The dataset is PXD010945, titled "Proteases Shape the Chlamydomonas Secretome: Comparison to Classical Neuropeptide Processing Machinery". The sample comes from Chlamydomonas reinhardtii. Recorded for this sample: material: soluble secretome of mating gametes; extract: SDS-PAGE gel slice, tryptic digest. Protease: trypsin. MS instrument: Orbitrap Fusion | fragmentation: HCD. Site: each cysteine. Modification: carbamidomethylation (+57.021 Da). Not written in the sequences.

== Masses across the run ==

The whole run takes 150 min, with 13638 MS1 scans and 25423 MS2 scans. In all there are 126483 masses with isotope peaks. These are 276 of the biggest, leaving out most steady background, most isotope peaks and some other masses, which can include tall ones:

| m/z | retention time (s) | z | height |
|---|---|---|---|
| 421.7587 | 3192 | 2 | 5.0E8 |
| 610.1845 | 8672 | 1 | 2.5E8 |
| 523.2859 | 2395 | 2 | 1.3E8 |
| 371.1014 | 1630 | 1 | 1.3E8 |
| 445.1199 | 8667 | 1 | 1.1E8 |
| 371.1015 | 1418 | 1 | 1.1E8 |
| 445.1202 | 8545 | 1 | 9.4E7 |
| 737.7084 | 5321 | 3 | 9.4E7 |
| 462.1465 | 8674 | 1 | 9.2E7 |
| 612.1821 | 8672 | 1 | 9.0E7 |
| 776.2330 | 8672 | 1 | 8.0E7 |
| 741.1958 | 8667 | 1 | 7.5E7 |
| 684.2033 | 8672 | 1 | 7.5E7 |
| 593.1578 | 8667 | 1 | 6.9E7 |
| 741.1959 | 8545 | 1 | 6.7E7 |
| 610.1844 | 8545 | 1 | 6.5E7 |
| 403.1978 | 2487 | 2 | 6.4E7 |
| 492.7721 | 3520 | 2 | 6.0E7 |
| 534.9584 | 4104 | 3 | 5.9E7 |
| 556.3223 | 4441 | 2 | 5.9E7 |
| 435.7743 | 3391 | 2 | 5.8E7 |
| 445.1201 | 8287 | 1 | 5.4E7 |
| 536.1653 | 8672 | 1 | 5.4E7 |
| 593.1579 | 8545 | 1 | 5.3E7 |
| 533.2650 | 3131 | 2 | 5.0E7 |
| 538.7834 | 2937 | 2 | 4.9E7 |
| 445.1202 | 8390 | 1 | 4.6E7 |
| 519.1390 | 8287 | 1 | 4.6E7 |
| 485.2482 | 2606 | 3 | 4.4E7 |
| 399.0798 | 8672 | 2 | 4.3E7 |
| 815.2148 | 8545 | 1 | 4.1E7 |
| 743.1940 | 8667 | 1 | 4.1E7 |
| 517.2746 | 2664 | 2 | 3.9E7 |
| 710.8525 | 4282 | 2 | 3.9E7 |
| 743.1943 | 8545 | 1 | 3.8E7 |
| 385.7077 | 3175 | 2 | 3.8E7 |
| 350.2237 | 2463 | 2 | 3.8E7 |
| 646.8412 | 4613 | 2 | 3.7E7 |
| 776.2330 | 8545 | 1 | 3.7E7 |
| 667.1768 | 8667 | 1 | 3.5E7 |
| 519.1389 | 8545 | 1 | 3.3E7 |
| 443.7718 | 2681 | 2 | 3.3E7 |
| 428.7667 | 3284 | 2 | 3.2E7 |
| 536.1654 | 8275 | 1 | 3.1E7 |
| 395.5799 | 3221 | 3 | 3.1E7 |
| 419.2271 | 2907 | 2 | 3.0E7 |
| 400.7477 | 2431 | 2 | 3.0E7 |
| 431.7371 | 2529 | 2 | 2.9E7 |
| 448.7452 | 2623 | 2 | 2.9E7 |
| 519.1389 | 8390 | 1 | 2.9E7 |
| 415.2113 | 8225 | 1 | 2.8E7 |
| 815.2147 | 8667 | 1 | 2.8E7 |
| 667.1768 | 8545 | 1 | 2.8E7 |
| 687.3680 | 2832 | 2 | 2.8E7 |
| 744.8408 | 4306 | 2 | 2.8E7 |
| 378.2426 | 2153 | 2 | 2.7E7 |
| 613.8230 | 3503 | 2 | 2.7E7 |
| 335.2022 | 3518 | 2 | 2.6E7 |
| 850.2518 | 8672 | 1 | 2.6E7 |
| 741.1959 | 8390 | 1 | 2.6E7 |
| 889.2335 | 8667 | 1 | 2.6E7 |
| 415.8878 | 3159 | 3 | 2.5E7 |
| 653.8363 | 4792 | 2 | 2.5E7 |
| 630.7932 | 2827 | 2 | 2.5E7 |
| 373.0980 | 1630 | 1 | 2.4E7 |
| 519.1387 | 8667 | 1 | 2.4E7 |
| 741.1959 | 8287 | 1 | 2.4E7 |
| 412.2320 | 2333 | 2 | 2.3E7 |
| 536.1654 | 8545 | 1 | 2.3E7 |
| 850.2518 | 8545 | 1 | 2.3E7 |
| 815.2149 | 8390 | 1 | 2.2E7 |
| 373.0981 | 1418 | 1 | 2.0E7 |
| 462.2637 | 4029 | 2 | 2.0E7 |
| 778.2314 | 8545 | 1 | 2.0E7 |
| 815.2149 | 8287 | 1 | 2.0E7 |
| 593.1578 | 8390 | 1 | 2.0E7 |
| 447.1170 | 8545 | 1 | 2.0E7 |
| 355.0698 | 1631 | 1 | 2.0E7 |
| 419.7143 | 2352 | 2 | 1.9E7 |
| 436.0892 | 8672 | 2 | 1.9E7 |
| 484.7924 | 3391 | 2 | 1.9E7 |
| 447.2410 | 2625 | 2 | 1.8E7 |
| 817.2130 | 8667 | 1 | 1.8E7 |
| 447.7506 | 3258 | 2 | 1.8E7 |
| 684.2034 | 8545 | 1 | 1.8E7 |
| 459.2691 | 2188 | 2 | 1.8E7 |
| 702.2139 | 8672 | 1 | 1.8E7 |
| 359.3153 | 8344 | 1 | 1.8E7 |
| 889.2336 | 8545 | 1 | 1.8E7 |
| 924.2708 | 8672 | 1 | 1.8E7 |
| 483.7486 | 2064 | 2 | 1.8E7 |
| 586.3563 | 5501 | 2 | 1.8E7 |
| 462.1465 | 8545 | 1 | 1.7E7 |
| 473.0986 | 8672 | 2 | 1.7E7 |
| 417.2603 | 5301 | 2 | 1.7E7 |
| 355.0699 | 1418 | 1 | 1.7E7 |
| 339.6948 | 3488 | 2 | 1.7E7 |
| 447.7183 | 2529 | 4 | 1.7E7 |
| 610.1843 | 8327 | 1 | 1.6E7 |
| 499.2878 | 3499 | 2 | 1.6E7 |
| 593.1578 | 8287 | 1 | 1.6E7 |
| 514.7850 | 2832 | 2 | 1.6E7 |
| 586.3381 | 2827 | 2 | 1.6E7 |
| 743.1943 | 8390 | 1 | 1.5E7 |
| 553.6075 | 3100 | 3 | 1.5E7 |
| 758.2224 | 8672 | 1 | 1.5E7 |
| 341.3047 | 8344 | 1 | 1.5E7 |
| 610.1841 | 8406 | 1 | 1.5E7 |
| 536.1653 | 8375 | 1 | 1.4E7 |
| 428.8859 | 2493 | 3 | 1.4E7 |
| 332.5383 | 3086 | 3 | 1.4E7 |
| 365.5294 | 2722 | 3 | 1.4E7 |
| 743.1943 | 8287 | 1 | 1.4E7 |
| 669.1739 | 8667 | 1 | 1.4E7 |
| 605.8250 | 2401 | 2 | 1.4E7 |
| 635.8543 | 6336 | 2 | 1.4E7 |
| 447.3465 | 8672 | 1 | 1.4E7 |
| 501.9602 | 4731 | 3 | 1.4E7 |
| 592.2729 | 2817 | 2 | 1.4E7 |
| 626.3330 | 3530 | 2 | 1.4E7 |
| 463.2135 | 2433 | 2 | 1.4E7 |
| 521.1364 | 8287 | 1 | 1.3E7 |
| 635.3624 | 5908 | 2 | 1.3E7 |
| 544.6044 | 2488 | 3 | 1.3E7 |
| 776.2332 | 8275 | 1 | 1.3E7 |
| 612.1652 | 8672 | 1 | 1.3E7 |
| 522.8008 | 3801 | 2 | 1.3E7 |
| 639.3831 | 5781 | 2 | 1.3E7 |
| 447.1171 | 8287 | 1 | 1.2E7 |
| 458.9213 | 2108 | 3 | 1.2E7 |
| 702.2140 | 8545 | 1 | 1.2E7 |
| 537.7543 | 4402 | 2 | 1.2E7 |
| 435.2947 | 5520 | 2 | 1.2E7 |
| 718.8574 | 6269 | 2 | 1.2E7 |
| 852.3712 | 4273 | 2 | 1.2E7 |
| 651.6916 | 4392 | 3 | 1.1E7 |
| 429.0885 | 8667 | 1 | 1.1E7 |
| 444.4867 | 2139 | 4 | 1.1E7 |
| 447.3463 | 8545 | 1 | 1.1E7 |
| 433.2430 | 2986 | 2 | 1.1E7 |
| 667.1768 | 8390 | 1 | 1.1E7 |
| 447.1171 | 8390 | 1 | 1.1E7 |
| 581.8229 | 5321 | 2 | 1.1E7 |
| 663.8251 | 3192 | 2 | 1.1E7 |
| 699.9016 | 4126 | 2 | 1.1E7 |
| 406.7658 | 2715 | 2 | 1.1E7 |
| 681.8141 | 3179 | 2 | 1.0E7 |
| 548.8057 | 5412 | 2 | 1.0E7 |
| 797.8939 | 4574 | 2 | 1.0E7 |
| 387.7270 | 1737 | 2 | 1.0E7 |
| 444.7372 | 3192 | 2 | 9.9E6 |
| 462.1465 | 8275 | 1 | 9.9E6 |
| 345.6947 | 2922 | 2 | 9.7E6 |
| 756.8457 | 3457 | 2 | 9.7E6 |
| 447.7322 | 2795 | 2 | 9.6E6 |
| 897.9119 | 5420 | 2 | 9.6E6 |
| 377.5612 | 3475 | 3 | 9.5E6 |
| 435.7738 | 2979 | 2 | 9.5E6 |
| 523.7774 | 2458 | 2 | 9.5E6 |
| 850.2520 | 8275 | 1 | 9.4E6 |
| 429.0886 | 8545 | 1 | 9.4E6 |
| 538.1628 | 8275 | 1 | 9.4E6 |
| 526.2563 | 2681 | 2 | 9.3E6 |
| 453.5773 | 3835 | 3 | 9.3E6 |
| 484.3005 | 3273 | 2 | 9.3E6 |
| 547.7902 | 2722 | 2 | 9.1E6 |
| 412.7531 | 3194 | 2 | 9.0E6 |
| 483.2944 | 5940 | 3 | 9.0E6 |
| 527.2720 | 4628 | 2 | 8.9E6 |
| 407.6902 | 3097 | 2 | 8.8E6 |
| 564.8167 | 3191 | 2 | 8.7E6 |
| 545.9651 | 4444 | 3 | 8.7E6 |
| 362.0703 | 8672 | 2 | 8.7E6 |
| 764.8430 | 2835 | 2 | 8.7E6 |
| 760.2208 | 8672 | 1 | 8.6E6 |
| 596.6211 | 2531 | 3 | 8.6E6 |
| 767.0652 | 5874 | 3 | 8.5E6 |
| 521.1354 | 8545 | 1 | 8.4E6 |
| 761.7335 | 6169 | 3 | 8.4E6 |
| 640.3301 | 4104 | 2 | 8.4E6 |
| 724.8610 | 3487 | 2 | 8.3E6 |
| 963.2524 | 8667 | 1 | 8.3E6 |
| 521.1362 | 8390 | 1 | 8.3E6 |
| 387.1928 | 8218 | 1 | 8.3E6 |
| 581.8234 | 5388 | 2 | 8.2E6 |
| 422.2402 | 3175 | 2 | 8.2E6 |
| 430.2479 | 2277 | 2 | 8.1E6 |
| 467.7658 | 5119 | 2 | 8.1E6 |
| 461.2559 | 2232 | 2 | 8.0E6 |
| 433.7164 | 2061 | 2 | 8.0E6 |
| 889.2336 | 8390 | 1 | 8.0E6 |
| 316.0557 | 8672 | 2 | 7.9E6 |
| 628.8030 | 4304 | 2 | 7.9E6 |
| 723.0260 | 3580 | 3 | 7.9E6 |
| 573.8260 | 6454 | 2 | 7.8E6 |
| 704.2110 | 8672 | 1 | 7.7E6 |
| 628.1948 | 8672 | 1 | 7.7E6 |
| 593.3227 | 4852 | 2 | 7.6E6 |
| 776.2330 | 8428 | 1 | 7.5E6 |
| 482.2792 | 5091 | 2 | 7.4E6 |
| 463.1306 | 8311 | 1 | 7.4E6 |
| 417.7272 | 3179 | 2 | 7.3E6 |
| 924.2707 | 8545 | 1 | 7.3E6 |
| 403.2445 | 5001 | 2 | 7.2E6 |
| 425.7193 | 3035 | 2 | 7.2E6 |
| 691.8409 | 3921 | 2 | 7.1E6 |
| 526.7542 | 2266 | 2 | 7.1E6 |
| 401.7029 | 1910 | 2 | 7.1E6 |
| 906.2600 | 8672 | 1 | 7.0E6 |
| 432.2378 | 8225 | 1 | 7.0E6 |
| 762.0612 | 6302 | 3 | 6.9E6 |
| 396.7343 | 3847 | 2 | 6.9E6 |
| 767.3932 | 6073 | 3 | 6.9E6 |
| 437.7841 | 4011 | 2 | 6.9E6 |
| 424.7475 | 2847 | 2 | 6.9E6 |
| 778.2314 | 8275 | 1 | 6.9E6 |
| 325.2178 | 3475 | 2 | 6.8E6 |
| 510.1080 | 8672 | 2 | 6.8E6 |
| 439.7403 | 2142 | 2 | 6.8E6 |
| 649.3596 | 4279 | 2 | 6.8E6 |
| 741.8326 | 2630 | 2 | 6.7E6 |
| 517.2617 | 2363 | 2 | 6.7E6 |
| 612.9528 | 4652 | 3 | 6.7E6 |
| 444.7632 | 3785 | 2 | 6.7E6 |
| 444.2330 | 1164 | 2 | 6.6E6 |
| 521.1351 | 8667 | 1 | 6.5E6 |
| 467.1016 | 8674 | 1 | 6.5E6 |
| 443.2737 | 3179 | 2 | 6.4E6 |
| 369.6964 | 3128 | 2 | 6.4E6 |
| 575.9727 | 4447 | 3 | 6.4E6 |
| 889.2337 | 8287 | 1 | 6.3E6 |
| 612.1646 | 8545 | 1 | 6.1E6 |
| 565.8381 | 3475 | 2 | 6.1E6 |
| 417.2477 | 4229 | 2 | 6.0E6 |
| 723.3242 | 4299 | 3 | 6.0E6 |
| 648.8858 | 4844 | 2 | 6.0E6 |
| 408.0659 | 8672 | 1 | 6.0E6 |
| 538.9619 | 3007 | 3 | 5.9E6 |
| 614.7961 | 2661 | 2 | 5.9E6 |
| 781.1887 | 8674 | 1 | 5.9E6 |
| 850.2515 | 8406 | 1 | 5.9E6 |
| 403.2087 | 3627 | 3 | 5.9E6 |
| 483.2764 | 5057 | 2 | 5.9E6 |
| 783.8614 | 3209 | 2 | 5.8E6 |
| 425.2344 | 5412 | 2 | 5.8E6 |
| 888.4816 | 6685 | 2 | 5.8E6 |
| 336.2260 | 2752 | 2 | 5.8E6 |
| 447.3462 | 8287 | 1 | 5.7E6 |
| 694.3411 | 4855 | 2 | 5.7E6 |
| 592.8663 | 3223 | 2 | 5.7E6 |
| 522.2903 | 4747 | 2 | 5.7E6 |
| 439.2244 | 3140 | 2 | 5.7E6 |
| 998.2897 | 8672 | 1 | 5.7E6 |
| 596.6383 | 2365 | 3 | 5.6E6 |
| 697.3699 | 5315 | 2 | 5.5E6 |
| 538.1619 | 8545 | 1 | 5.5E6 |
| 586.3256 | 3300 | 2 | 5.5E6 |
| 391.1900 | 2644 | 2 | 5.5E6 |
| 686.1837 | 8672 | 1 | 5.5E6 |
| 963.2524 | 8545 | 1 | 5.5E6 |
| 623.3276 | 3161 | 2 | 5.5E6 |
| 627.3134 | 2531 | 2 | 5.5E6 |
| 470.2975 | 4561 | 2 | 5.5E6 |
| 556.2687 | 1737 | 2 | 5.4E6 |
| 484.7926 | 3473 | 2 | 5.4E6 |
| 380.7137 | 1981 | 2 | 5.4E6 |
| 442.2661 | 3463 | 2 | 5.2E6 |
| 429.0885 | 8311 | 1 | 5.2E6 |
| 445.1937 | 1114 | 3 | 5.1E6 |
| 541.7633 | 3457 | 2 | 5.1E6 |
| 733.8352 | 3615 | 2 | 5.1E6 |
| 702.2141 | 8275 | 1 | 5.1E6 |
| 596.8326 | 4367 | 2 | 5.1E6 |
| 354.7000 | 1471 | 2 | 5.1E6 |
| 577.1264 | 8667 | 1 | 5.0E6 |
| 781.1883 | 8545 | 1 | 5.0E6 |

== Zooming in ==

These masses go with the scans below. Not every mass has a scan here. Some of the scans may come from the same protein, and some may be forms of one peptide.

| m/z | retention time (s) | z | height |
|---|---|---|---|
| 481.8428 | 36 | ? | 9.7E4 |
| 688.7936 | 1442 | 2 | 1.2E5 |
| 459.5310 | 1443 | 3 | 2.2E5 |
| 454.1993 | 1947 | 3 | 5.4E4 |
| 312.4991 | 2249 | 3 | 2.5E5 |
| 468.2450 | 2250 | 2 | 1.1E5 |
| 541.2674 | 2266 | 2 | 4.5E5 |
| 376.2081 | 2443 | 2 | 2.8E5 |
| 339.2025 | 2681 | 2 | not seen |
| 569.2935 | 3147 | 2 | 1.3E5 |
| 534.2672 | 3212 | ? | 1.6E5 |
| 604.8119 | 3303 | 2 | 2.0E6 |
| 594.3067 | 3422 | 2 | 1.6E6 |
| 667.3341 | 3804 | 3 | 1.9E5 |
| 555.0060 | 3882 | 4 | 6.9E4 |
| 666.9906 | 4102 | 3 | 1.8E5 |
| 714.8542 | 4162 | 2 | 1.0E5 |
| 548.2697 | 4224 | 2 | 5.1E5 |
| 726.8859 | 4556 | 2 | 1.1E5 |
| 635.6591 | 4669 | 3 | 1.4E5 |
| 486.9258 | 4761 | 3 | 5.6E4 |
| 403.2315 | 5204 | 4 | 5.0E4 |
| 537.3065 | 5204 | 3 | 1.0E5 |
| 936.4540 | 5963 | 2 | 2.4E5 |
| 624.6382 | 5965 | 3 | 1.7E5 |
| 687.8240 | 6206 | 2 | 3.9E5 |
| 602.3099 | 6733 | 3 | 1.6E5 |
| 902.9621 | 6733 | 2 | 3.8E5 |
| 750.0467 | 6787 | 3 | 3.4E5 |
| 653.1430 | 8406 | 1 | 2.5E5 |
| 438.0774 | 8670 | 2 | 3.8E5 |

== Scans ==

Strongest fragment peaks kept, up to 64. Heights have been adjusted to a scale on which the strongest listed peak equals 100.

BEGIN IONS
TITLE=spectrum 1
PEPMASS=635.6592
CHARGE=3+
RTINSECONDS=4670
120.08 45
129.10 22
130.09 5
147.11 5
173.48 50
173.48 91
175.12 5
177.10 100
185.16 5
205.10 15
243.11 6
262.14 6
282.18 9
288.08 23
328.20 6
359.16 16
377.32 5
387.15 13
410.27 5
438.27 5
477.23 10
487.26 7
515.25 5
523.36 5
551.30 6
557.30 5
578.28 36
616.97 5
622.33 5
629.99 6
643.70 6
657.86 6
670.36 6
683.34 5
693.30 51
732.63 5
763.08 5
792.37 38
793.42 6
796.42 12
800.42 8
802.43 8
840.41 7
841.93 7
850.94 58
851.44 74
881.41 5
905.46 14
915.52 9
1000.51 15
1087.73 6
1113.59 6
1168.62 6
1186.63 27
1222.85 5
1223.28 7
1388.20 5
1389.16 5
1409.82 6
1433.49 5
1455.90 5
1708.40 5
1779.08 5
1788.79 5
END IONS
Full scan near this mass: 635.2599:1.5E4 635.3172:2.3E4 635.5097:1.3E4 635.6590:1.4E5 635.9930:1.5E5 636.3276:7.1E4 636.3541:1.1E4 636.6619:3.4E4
Candidate: GFN(+0.98)GDVKPAILVDTGSADK, probability 0.98
Assigned peaks: 120.08 (imm F), 129.10 (y1-H2O), 130.09 (y1-NH3), 147.11 (y1), 177.10 (a2), 205.10 (b2), 262.14 (y2), 282.18 (PAI internal), 288.08 (N(+0.98)GD internal), 387.15 (N(+0.98)GDV internal), 410.27 (KPAI internal), 477.23 (y5), 557.30 (b11²⁺), 578.28 (y6), 629.99 (p-NH3³⁺), 657.86 (y13²⁺), 693.30 (y7), 792.37 (y8), 793.42 (y16²⁺), 841.93 (y17-H2O²⁺), 850.94 (y17²⁺), 851.44 (y17²⁺ 13C), 905.46 (y9), 1000.51 (b10), 1113.59 (b11), 1168.62 (y12-H2O), 1186.63 (y12)

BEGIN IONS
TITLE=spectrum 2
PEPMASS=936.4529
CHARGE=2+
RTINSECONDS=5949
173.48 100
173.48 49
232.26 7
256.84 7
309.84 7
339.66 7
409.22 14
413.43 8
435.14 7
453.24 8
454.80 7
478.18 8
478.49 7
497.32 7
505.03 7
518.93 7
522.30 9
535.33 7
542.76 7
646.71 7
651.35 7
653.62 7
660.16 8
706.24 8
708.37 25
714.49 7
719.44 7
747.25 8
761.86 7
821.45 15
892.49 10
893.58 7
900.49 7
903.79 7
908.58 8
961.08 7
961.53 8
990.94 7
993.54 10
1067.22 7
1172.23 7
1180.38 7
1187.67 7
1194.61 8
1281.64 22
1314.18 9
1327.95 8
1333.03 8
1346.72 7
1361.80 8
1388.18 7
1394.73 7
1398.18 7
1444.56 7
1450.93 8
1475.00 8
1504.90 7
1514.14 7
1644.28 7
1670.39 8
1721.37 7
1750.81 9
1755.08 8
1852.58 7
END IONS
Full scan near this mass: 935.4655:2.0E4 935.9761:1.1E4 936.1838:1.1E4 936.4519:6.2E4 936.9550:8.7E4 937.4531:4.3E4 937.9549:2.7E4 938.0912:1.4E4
Candidate: AVCM(+15.99)ISNSTAIGEIFSR, probability 0.99
Assigned peaks: 409.22 (y3), 478.18 (b4), 522.30 (y4), 651.35 (y5), 708.37 (y6), 821.45 (y7), 892.49 (y8), 993.54 (y9), 1194.61 (y11), 1281.64 (y12), 1394.73 (y13)

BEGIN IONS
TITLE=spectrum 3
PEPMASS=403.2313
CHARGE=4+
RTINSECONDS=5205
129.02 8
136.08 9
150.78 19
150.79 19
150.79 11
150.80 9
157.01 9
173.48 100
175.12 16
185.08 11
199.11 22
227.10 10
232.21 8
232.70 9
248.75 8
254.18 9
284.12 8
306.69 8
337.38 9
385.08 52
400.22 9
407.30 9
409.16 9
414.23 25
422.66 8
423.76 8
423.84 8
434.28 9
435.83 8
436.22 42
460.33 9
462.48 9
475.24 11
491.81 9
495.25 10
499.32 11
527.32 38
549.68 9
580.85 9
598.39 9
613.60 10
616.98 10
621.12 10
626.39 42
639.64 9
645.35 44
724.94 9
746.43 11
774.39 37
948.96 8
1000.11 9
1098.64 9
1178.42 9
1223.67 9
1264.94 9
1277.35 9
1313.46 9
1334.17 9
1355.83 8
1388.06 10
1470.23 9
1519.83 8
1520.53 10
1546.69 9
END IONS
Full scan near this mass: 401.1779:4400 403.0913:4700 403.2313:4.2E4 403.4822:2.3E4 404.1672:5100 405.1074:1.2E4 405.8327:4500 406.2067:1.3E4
Candidate: KGDLLVLPEGIYHR, probability 0.99
Assigned peaks: 136.08 (imm Y), 175.12 (y1), 199.11 (b4-NH3²⁺), 284.12 (b3-NH3), 414.23 (b4), 436.22 (y7²⁺), 475.24 (y3), 499.32 (a5), 527.32 (b5), 598.39 (a6), 626.39 (b6), 645.35 (y5), 774.39 (y6)

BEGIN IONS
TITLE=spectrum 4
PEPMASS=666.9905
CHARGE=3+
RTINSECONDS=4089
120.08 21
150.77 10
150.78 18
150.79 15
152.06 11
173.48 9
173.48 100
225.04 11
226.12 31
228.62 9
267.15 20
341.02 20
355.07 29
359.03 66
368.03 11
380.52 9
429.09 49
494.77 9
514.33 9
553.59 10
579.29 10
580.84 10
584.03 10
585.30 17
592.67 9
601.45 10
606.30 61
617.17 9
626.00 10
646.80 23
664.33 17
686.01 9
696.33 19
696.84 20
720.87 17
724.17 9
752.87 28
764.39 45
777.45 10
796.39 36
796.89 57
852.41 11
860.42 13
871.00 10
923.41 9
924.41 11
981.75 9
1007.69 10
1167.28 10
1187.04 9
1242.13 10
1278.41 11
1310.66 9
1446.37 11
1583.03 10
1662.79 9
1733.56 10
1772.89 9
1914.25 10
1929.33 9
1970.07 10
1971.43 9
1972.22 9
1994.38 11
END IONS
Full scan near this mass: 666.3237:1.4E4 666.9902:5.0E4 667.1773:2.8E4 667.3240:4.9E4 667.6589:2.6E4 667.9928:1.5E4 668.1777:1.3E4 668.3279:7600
Candidate: (-17.03)-QAPQSLVRPGIDTEDSM(+15.99)R, probability 0.90
Assigned peaks: 606.30 (y16³⁺), 646.80 (y11²⁺), 664.33 (y12-CH4SO²⁺), 696.33 (y12²⁺), 696.84 (y12²⁺ 13C), 720.87 (y13-CH4SO²⁺), 752.87 (y13²⁺), 764.39 (y14-CH4SO²⁺), 796.39 (y14²⁺), 796.89 (y14²⁺ 13C), 860.42 (y15²⁺)

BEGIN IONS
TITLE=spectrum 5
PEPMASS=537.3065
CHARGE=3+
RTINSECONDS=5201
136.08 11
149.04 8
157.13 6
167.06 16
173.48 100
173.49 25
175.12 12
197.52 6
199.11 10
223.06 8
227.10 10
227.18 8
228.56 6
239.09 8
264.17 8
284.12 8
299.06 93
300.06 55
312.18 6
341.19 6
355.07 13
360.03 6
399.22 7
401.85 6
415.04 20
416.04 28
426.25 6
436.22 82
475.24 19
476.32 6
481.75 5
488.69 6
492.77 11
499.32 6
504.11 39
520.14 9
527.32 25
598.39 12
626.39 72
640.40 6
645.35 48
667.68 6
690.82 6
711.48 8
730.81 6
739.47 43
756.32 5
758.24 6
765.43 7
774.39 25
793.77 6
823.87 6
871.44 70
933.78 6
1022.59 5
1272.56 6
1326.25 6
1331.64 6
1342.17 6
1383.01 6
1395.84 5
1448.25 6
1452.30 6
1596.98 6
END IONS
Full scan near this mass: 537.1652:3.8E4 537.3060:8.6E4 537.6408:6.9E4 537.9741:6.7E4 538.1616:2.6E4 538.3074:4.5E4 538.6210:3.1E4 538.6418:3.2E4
The same neutral mass as scan 3, at another charge and at about the same time. Recurring here: scan 3's b5, b6, y1, y3, y5, y6 and y7²⁺.
Candidate: KGDLLVLPEGIYHR, probability 0.99
Assigned peaks: 136.08 (imm Y), 175.12 (y1), 199.11 (b4-NH3²⁺), 227.10 (PE internal), 227.18 (LL internal), 284.12 (b3-NH3), 312.18 (y2), 399.22 (GDLL internal), 436.22 (y7²⁺), 475.24 (y3), 492.77 (y8²⁺), 499.32 (a5), 527.32 (b5), 598.39 (a6), 626.39 (b6), 645.35 (y5), 711.48 (a7), 739.47 (b7), 774.39 (y6), 871.44 (y7), 1022.59 (b10)

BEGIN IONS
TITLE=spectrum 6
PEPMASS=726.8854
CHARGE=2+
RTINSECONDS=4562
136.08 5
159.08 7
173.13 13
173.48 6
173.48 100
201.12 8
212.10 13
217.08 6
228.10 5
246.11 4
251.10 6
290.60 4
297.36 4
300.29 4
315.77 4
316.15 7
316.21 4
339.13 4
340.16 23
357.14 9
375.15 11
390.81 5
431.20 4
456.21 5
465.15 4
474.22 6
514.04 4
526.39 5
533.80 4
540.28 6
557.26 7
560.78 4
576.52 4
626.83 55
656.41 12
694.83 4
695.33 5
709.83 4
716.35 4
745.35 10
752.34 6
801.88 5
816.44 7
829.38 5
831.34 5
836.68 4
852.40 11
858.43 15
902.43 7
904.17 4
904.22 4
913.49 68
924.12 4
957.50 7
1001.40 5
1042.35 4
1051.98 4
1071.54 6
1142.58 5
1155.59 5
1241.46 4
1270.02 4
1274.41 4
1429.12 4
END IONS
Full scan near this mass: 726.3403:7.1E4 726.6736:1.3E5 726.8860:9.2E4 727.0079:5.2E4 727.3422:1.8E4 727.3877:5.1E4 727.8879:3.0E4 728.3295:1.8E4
Candidate: LSPNQPCPLSALR, probability 0.90
Assigned peaks: 173.13 (a2), 201.12 (b2), 340.16 (PNQ internal), 540.28 (b5), 626.83 (y11²⁺), 656.41 (y6), 816.44 (y7), 913.49 (y8), 1155.59 (y10)
Likely interfering peptide: TGSEVTVDMDANVLTDHSTGK, 3+, precursor 726.34. Ions: 159.08 (b2), 246.11 (b3), 375.15 (b4), 474.22 (b5), 745.35 (y7), 858.43 (y8), 957.50 (y9), 1071.54 (y10), 1142.58 (y11)

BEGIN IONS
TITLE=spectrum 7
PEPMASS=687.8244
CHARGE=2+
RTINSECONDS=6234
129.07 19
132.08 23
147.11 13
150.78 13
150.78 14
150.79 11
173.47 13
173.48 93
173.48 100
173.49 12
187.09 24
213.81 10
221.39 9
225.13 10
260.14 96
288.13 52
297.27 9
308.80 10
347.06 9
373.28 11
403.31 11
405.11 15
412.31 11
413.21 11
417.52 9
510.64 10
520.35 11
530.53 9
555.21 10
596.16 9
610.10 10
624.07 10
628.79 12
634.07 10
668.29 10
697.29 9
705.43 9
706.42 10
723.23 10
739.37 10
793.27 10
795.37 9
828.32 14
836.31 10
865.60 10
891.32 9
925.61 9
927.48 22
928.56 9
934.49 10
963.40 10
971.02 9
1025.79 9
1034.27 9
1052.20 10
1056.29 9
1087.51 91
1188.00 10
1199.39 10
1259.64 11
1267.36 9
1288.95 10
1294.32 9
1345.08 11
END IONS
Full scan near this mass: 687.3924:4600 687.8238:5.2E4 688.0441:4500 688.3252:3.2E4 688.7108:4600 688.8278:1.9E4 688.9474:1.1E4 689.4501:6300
Candidate: TWCDEYFLIK, probability 0.99
Assigned peaks: 147.11 (y1), 260.14 (a2), 288.13 (b2), 373.28 (y3), 405.11 (CDE internal), 520.35 (y4), 555.21 (DEYF internal), 628.79 (y9-NH3²⁺), 927.48 (y7), 1087.51 (y8)

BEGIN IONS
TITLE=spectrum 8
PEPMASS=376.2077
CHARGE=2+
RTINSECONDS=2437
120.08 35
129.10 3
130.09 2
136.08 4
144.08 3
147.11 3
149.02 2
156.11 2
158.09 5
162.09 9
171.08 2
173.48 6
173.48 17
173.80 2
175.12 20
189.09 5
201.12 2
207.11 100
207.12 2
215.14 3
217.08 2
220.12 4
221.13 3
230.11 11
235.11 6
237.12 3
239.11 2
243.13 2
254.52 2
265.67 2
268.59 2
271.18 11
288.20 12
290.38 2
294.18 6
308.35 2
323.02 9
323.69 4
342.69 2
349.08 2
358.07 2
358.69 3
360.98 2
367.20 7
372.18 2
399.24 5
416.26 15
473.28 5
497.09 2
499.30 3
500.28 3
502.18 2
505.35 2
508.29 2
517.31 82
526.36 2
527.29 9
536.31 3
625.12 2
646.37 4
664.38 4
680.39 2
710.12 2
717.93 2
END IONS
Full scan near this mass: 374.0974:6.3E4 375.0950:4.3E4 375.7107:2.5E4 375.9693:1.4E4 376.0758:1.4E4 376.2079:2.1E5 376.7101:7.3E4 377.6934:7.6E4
Candidate: no confident match

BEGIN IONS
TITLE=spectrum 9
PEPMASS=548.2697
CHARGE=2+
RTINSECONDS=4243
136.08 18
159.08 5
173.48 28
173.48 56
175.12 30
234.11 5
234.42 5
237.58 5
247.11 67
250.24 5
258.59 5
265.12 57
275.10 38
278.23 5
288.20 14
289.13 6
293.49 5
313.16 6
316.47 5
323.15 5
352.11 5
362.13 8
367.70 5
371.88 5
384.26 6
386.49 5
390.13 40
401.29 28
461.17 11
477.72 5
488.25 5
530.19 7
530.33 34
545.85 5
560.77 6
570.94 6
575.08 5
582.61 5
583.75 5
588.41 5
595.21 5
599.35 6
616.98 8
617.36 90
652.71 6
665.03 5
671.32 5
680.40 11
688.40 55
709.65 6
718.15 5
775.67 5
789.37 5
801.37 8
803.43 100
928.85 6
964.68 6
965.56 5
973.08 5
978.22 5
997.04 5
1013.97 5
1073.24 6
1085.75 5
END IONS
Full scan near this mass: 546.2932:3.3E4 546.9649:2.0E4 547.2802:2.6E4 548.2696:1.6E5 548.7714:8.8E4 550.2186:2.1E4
Candidate: EYDASELLR, probability 0.99
Assigned peaks: 136.08 (imm Y), 159.08 (AS internal), 175.12 (y1), 265.12 (a2), 275.10 (b2-H2O), 288.20 (y2), 384.26 (y3-NH3), 390.13 (b3-H2O), 401.29 (y3), 461.17 (b4-H2O), 530.33 (y4), 599.35 (y5-H2O), 617.36 (y5), 688.40 (y6), 803.43 (y7)

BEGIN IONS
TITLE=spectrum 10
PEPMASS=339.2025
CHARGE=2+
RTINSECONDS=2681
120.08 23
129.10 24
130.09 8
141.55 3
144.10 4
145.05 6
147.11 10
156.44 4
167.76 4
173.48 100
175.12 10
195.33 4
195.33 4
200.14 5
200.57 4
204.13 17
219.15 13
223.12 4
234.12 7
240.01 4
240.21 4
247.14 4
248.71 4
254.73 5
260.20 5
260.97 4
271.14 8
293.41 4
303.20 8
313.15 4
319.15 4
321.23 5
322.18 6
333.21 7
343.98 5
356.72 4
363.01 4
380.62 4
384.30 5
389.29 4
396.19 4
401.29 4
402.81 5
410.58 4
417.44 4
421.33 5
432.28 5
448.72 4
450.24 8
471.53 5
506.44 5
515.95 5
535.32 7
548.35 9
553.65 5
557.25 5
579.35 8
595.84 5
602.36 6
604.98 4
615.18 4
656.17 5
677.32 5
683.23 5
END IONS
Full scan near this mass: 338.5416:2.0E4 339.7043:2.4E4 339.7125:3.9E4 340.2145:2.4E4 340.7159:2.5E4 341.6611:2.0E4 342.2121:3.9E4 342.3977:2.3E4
Candidate: AAAGFLK, probability 0.70 / something else, probability 0.30
Assigned peaks: 120.08 (imm F), 129.10 (y1-H2O), 130.09 (y1-NH3), 147.11 (y1), 260.20 (y2), 271.14 (b4), 535.32 (y5)

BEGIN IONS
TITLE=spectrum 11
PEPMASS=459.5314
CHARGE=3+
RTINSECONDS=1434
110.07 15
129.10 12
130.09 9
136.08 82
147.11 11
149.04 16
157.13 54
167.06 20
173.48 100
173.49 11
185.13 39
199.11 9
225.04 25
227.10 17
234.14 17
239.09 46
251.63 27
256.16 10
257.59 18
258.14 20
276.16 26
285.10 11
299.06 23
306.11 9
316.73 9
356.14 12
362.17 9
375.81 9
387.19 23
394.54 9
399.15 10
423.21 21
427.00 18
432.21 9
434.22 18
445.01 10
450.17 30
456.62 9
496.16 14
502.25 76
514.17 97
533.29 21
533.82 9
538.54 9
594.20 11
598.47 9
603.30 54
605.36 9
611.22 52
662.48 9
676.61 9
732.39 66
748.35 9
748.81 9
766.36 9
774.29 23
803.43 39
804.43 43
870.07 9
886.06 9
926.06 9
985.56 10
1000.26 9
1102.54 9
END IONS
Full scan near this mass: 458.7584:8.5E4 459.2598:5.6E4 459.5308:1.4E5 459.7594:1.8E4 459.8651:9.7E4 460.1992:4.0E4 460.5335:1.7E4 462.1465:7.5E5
Candidate: HM(+15.99)NDPYTPEEK, probability 0.99
Assigned peaks: 110.07 (imm H), 129.10 (y1-H2O), 130.09 (y1-NH3), 136.08 (imm Y), 147.11 (y1), 199.11 (TP internal), 227.10 (PE internal), 251.63 (y4²⁺), 257.59 (b4²⁺), 258.14 (y2-H2O), 276.16 (y2), 285.10 (b2), 306.11 (b5²⁺), 356.14 (PEE internal), 362.17 (PYT internal), 387.19 (y3-H2O), 399.15 (b3), 423.21 (y7-H2O²⁺), 432.21 (y7²⁺), 450.17 (b4-CH4SO), 496.16 (b4-H2O), 502.25 (y4), 514.17 (b4), 594.20 (b5-NH3), 603.30 (y5), 611.22 (b5), 748.35 (y6-H2O), 766.36 (y6), 774.29 (b6)
Likely interfering peptide: IAAQVEASK, 2+, precursor 458.76. Ions: 185.13 (b2), 234.14 (y2), 256.16 (b3), 434.22 (y4), 533.29 (y5), 732.39 (y7), 803.43 (y8)

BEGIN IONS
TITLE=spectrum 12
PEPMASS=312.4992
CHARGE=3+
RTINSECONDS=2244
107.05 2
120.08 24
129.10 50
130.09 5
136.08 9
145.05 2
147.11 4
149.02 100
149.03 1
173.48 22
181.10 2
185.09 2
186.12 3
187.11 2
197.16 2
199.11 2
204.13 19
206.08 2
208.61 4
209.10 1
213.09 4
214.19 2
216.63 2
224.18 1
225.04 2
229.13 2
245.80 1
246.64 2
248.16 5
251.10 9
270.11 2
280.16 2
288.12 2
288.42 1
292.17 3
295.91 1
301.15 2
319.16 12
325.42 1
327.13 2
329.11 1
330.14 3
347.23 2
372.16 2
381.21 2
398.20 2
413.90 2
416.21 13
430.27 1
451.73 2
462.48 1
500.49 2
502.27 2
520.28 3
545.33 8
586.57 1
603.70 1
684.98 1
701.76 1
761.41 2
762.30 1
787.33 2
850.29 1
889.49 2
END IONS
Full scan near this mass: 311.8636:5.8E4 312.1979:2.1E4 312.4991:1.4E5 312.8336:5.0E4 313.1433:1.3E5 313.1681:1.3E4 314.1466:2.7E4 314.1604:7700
Candidate: DYKIPDGK, probability 0.85 / something else, probability 0.15
Assigned peaks: 129.10 (y1-H2O), 130.09 (y1-NH3), 136.08 (imm Y), 147.11 (y1), 186.12 (y2-H2O), 187.11 (y2-NH3), 204.13 (y2), 208.61 (y4²⁺), 251.10 (a2), 270.11 (PDG internal), 301.15 (y3-H2O), 319.16 (y3), 398.20 (y4-H2O), 416.21 (y4), 502.27 (b4-H2O), 520.28 (b4)

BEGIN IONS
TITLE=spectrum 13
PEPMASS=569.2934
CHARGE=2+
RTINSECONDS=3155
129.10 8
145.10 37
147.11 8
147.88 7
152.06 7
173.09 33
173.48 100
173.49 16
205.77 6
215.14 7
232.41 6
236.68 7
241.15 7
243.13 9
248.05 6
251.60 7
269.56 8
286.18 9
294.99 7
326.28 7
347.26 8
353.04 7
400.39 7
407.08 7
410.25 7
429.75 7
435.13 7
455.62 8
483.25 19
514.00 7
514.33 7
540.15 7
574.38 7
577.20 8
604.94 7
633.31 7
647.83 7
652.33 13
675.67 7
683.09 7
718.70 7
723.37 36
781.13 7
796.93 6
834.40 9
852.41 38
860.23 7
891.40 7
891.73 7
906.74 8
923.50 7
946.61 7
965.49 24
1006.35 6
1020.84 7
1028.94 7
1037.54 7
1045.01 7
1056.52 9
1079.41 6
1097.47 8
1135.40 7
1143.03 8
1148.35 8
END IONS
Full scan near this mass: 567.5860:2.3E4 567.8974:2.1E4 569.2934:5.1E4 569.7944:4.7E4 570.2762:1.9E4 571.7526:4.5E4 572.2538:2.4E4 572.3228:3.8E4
Candidate: TAIEAENYVK, probability 0.99
Assigned peaks: 129.10 (y1-H2O), 145.10 (a2), 147.11 (y1), 173.09 (b2), 286.18 (b3), 483.25 (y8²⁺), 652.33 (y5), 723.37 (y6), 834.40 (y7-H2O), 852.41 (y7), 965.49 (y8)

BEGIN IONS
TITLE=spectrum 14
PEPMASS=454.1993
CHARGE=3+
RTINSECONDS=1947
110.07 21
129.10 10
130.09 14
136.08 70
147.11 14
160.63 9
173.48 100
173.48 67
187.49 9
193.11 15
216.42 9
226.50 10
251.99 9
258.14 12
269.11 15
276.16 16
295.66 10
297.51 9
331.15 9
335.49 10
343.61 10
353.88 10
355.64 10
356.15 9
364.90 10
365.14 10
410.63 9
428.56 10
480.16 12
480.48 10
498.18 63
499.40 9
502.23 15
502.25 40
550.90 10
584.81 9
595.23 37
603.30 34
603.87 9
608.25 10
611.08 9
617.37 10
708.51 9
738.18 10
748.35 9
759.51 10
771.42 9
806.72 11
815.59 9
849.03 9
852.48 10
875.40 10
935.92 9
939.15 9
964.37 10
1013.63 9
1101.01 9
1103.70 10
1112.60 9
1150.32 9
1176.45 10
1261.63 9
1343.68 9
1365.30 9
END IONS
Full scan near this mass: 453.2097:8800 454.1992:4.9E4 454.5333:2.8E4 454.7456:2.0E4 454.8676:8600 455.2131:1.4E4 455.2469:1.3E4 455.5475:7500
Against scan 11, this peptide measures about 16.00 Da lighter. The peaks in common include scan 11's y1, y2, y4 and y5. Shifted by that mass: that scan's b2 to 269.11, b4 to 498.18, b5 to 595.23.
Candidate: HMNDPYTPEEK, probability 0.99
Assigned peaks: 110.07 (imm H), 129.10 (y1-H2O), 130.09 (y1-NH3), 136.08 (imm Y), 147.11 (y1), 258.14 (y2-H2O), 269.11 (b2), 276.16 (y2), 356.15 (PEE internal), 365.14 (b3-H2O), 480.16 (b4-H2O), 498.18 (b4), 502.25 (y4), 595.23 (b5), 603.30 (y5), 748.35 (y6-H2O)

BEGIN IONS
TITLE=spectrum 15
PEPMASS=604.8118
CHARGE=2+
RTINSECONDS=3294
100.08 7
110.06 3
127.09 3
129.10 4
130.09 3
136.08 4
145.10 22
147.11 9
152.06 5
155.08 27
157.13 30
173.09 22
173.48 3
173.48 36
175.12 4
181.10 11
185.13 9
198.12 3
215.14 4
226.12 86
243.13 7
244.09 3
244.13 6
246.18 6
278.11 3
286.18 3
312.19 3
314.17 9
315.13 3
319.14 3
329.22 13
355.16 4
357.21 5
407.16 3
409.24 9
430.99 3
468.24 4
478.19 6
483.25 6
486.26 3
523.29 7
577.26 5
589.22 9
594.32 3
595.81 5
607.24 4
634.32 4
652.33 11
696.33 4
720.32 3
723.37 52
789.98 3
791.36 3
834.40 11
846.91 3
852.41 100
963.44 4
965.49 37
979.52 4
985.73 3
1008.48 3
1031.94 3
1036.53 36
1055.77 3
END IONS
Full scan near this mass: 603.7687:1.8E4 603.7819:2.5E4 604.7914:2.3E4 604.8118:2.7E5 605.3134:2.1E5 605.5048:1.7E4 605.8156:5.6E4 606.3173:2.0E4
Compared with scan 13, the neutral mass is about 71.04 Da heavier. The peaks in common include that scan's y1, y5, y6, y7, y8 and y8²⁺. Moved by the same mass: that scan's b2 to 244.13 (b3 here), b3 to 357.21 (b4 here).
Candidate: ATAIEAENYVK, probability 0.99
Assigned peaks: 129.10 (y1-H2O), 130.09 (y1-NH3), 136.08 (imm Y), 145.10 (a2), 147.11 (y1), 155.08 (b2-H2O), 157.13 (AI-CO internal), 173.09 (b2), 185.13 (AI internal), 215.14 (IE-CO internal), 226.12 (b3-H2O), 243.13 (IE internal), 244.09 (EN internal), 244.13 (b3), 246.18 (y2), 278.11 (NY internal), 286.18 (TAI internal), 314.17 (AIE internal), 315.13 (AEN internal), 329.22 (a4), 357.21 (b4), 407.16 (ENY internal), 409.24 (y3), 468.24 (b5-H2O), 478.19 (AENY internal), 483.25 (y8²⁺), 486.26 (b5), 523.29 (y4), 595.81 (p-H2O²⁺), 634.32 (y5-H2O), 652.33 (y5), 723.37 (y6), 834.40 (y7-H2O), 852.41 (y7), 963.44 (b9), 965.49 (y8), 1036.53 (y9)

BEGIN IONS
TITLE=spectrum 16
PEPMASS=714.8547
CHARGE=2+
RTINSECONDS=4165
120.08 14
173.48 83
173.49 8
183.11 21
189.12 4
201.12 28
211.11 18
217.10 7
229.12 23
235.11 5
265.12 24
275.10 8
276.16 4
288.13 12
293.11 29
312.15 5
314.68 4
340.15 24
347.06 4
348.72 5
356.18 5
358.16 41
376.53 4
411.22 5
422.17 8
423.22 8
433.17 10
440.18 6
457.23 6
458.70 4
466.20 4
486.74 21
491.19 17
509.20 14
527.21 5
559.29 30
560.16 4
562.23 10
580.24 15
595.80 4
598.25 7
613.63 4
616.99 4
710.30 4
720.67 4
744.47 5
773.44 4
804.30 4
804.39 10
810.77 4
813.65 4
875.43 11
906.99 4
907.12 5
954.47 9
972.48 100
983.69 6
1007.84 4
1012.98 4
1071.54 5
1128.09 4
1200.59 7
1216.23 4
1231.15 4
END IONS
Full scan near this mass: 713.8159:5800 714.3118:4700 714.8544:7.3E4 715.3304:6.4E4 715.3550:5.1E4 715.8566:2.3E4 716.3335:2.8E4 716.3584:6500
Candidate: EVEVPASGTPWEK, probability 0.99
Assigned peaks: 201.12 (a2), 211.11 (b2-H2O), 229.12 (b2), 276.16 (y2), 340.15 (b3-H2O), 358.16 (b3), 457.23 (b4), 486.74 (y9²⁺), 559.29 (y4), 804.39 (y7), 875.43 (y8), 954.47 (y9-H2O), 972.48 (y9), 1071.54 (y10), 1200.59 (y11)

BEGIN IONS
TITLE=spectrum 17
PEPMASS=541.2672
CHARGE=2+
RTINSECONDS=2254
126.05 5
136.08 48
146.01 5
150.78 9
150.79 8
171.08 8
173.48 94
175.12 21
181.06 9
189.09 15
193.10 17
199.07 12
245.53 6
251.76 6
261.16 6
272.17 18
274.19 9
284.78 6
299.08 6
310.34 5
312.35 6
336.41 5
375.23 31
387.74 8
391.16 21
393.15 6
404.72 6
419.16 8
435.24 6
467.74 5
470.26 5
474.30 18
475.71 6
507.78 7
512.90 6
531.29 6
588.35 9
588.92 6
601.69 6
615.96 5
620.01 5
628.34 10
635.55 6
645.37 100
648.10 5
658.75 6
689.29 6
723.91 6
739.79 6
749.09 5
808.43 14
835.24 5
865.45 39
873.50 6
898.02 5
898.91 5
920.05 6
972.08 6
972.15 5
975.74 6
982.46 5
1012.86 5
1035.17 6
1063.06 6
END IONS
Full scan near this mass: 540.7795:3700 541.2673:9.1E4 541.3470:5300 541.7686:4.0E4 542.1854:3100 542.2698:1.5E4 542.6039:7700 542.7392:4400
Candidate: ESGYGNVTVR, probability 0.99
Assigned peaks: 136.08 (imm Y), 175.12 (y1), 189.09 (a2), 199.07 (b2-H2O), 274.19 (y2), 375.23 (y3), 404.72 (y7²⁺), 419.16 (b4-H2O), 467.74 (y9-H2O²⁺), 474.30 (y4), 588.35 (y5), 628.34 (y6-NH3), 645.37 (y6), 689.29 (b7-H2O), 808.43 (y7), 865.45 (y8)

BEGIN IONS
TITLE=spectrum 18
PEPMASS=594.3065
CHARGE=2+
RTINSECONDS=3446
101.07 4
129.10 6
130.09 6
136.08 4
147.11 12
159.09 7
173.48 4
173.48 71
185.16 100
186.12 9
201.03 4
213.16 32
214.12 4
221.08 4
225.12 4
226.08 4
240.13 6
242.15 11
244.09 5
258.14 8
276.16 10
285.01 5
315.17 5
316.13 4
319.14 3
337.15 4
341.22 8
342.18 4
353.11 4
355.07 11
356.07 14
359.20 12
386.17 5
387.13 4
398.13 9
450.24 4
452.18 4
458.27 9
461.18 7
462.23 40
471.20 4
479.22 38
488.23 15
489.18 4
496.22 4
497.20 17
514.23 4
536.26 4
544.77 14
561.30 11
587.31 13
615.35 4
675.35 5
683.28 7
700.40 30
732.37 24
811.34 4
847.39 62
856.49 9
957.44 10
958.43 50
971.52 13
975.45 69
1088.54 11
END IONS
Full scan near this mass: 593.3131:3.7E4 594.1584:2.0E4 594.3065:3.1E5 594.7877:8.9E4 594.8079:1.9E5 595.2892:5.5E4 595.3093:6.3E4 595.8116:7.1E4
Candidate: VLQDGNVWEK, probability 0.99
Assigned peaks: 101.07 (imm Q), 129.10 (y1-H2O), 130.09 (y1-NH3), 147.11 (y1), 159.09 (imm W), 185.16 (a2), 186.12 (NV-CO internal), 213.16 (b2), 214.12 (NV internal), 242.15 (LQ internal), 244.09 (QD internal), 258.14 (y2-H2O), 276.16 (y2), 316.13 (WE internal), 341.22 (b3), 386.17 (DGNV internal), 462.23 (y3), 479.22 (y8-H2O²⁺), 488.23 (y8²⁺), 536.26 (y9-NH3²⁺), 544.77 (y9²⁺), 561.30 (y4), 675.35 (y5), 732.37 (y6), 847.39 (y7), 957.44 (y8-H2O), 958.43 (y8-NH3), 975.45 (y8), 1088.54 (y9)

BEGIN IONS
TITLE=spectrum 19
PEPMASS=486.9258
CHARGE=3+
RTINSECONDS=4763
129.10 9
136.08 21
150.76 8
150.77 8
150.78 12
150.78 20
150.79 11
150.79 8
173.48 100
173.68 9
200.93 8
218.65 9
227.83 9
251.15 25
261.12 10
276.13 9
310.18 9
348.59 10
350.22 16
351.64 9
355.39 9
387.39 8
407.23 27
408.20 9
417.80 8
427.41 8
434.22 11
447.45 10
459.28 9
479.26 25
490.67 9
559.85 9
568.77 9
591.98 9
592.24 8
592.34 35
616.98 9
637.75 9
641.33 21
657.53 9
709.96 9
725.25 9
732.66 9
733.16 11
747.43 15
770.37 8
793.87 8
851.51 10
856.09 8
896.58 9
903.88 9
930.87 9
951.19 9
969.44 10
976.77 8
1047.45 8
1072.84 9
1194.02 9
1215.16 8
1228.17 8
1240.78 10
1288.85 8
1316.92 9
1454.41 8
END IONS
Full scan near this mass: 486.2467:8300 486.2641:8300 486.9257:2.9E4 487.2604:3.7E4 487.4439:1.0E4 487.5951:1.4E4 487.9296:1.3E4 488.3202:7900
Candidate: IHVELPEAYPYK, probability 0.99
Assigned peaks: 129.10 (y1-H2O), 136.08 (imm Y), 251.15 (b2), 310.18 (y2), 350.22 (b3), 407.23 (y3), 434.22 (y7²⁺), 479.26 (b4), 592.34 (b5), 641.33 (y5), 770.37 (y6)

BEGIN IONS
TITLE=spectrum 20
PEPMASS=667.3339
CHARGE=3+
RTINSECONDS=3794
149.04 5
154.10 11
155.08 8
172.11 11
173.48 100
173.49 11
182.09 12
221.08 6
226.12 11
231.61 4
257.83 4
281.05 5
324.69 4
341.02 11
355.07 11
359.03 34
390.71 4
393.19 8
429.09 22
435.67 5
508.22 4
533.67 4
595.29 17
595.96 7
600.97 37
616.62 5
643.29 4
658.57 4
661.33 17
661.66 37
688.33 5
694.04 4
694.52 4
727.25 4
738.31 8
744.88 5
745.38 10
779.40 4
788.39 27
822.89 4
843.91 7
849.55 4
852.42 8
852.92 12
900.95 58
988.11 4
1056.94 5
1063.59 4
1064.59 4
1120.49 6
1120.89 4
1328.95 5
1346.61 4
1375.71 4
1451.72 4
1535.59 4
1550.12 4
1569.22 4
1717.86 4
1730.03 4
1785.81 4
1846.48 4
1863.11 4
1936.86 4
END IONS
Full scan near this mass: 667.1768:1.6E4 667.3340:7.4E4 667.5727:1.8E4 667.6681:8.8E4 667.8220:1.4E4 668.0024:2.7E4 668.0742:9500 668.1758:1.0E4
Candidate: QAPQSLVRPGIDTEDSMR, probability 0.99
Assigned peaks: 172.11 (a2), 182.09 (b2-H2O), 393.19 (y3), 508.22 (y4), 600.97 (y16³⁺), 661.33 (p-H2O³⁺), 661.66 (p-NH3³⁺), 688.33 (y12²⁺), 738.31 (y6), 744.88 (y13²⁺), 788.39 (y14²⁺), 843.91 (y15-NH3²⁺), 852.42 (y15²⁺), 852.92 (y15²⁺ 13C), 900.95 (y16²⁺), 1120.49 (y10)

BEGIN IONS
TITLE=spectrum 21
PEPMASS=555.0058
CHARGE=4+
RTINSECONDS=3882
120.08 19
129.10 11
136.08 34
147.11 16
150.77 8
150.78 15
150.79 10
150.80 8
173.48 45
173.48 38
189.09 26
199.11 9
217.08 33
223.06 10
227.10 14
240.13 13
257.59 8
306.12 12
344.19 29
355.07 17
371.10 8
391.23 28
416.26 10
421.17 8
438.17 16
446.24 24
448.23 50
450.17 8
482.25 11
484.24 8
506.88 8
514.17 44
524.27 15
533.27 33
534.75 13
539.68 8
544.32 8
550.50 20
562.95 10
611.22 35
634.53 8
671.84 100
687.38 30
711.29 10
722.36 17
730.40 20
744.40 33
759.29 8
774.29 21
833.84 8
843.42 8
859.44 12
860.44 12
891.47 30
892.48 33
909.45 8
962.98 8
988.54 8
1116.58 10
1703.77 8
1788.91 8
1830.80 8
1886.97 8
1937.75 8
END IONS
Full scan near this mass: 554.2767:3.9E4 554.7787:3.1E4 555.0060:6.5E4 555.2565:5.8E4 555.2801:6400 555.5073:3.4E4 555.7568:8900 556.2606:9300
Against scan 11, this peptide measures about 840.42 Da heavier. Shared peaks include scan 11's b4, b4²⁺, b5, b5²⁺ and b6. Moved by the same mass, divided by the ion's charge: that scan's y2 to 1116.58 (y8 here), y4²⁺ to 671.84 (y10²⁺ here).
Candidate: HM(+15.99)NDPYTPEEKEWQQIR, probability 0.99
Assigned peaks: 136.08 (imm Y), 257.59 (b4²⁺), 306.12 (b5²⁺), 416.26 (y3), 438.17 (b7²⁺), 448.23 (y10³⁺), 450.17 (b4-CH4SO), 484.24 (PEEK internal), 514.17 (b4), 544.32 (y4), 550.50 (p-H2O⁴⁺), 611.22 (b5), 671.84 (y10²⁺), 722.36 (y11²⁺), 730.40 (y5), 774.29 (b6), 843.42 (y13-H2O²⁺), 859.44 (y6), 860.44 (y6 13C), 1116.58 (y8)
Likely interfering peptide: SEFGPAQPFK, 2+, precursor 554.28. Ions: 147.11 (y1), 217.08 (b2), 391.23 (y3), 421.17 (b4), 687.38 (y6), 744.40 (y7), 891.47 (y8)

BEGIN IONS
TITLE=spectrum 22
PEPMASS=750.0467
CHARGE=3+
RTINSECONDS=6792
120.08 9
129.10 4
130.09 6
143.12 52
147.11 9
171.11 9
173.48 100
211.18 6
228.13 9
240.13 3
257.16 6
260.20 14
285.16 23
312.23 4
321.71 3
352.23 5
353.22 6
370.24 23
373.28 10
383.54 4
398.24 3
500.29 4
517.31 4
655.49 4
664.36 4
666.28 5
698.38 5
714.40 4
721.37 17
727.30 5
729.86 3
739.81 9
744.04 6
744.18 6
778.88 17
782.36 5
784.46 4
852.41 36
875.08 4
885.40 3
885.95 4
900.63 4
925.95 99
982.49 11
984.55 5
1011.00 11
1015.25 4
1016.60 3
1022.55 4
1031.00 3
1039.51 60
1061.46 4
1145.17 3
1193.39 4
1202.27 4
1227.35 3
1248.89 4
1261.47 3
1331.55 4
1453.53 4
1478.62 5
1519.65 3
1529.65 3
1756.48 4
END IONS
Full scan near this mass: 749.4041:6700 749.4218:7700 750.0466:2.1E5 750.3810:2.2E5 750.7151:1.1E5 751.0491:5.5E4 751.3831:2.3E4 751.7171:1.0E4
Candidate: GLGGIFFDDLNDRNPEDILK, probability 0.99
Assigned peaks: 120.08 (imm F), 129.10 (y1-H2O), 130.09 (y1-NH3), 143.12 (a2), 147.11 (y1), 171.11 (b2), 228.13 (b3), 257.16 (a4), 260.20 (y2), 285.16 (b4), 370.24 (a5), 373.28 (y3), 398.24 (b5), 714.40 (y6), 721.37 (y12²⁺), 744.04 (p-H2O³⁺), 778.88 (y13²⁺), 852.41 (y14²⁺), 925.95 (y15²⁺), 982.49 (y16²⁺), 984.55 (y8), 1011.00 (y17²⁺), 1031.00 (y18-NH3²⁺), 1039.51 (y18²⁺)

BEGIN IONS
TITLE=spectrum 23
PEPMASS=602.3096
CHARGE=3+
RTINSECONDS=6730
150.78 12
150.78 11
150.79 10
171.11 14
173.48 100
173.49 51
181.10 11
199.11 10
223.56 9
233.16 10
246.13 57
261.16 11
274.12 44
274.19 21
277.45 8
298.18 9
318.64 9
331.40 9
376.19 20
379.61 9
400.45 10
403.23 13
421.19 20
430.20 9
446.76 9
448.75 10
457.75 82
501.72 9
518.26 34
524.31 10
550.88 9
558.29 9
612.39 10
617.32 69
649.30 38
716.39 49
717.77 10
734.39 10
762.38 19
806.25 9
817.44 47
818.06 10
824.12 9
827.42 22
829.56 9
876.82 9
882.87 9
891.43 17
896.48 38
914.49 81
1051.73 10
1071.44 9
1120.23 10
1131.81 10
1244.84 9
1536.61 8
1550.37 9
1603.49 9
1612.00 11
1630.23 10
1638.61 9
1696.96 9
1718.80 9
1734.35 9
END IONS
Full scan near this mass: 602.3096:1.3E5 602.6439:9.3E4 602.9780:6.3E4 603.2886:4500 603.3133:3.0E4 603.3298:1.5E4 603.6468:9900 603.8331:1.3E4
Candidate: CIFLDLEPTVVDEVR, probability 0.99
Assigned peaks: 171.11 (PT-CO internal), 181.10 (PT-H2O internal), 199.11 (PT internal), 233.16 (IF-CO internal), 246.13 (a2), 261.16 (IF internal), 274.12 (b2), 274.19 (y2), 298.18 (PTV internal), 376.19 (FLD internal), 403.23 (y3), 421.19 (b3), 448.75 (y8-H2O²⁺), 457.75 (y8²⁺), 518.26 (y4), 617.32 (y5), 649.30 (b5), 716.39 (y6), 734.39 (a6), 762.38 (b6), 817.44 (y7), 891.43 (b7), 896.48 (y8-H2O), 914.49 (y8)

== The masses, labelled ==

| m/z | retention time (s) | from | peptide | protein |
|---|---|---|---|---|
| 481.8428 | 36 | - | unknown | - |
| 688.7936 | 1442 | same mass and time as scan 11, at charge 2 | HM(+15.99)NDPYTPEEK | Cpx1 |
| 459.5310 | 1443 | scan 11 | HM(+15.99)NDPYTPEEK | Cpx1 |
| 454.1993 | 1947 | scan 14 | HMNDPYTPEEK | Cpx1 |
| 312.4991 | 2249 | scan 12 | DYKIPDGK | - |
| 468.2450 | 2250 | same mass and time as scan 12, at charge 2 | DYKIPDGK | - |
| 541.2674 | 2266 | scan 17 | ESGYGNVTVR | S-formylglutathione hydrolase (A0A2K3DW83) |
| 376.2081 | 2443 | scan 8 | unknown | - |
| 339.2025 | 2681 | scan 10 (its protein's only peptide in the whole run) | AAAGFLK (uncertain) | Uncharacterized protein (A0A2K3CVF7), if the peptide is right (rests on one peptide) |
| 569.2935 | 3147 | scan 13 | TAIEAENYVK | Cpx1 |
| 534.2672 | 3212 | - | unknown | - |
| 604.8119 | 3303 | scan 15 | ATAIEAENYVK | Cpx1 |
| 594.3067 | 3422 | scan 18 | VLQDGNVWEK | Cpx1 |
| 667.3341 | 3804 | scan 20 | QAPQSLVRPGIDTEDSMR | Cpx1 |
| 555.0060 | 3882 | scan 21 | HM(+15.99)NDPYTPEEKEWQQIR | Cpx1 |
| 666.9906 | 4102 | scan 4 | (-17.03)-QAPQSLVRPGIDTEDSM(+15.99)R | Cpx1 |
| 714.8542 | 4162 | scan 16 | EVEVPASGTPWEK | Clathrin light chain (A8J7K1) |
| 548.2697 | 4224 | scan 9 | EYDASELLR | S-formylglutathione hydrolase (A0A2K3DW83) |
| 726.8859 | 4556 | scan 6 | LSPNQPCPLSALR | Acireductone dioxygenase (A8IY04) |
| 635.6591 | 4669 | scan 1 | GFN(+0.98)GDVKPAILVDTGSADK | S-formylglutathione hydrolase (A0A2K3DW83) |
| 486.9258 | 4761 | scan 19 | IHVELPEAYPYK | Ubiquitin-conjugating enzyme E2 H (A0A2K3E6F3) |
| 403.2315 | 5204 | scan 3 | KGDLLVLPEGIYHR | Acireductone dioxygenase (A8IY04) |
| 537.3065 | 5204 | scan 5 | KGDLLVLPEGIYHR | Acireductone dioxygenase (A8IY04) |
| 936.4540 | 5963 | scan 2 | AVCM(+15.99)ISNSTAIGEIFSR | TUBA1 (or a close relative) |
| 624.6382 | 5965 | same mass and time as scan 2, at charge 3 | AVCM(+15.99)ISNSTAIGEIFSR | TUBA1 (or a close relative) |
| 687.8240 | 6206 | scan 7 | TWCDEYFLIK | Cpx1 |
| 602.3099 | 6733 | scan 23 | CIFLDLEPTVVDEVR | TUBA1 (or a close relative) |
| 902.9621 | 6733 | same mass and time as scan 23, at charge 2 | CIFLDLEPTVVDEVR | TUBA1 (or a close relative) |
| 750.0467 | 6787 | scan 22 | GLGGIFFDDLNDRNPEDILK | Cpx1 |
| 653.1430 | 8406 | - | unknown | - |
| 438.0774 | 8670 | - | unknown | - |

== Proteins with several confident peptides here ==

- Scans 1, 9 and 17: 3 peptides of S-formylglutathione hydrolase (CHLRE_03g158800v5, A0A2K3DW83). These scans cover residues 212-239 and 256-265 of its 294 residues.
- Scans 2 and 23: 2 peptides of Tubulin alpha-1 chain (TUBA1, P09204). These scans cover residues 65-79 and 374-390 of its 451 residues. Each could also come from a close relative.
- Scans 3, 5 and 6: 2 peptides of Acireductone dioxygenase (CHLRE_12g542850v5, A8IY04). These scans cover residues 42-54 and 143-156 of its 205 residues.
- Scans 4, 7, 11, 13, 14, 15, 18, 20, 21 and 22: 8 peptides of coproporphyrinogen oxidase (Cpx1, Q9S7V1). These scans cover residues 32-60, 103-112, 230-239, 246-265 and 285-301 of its 365 residues.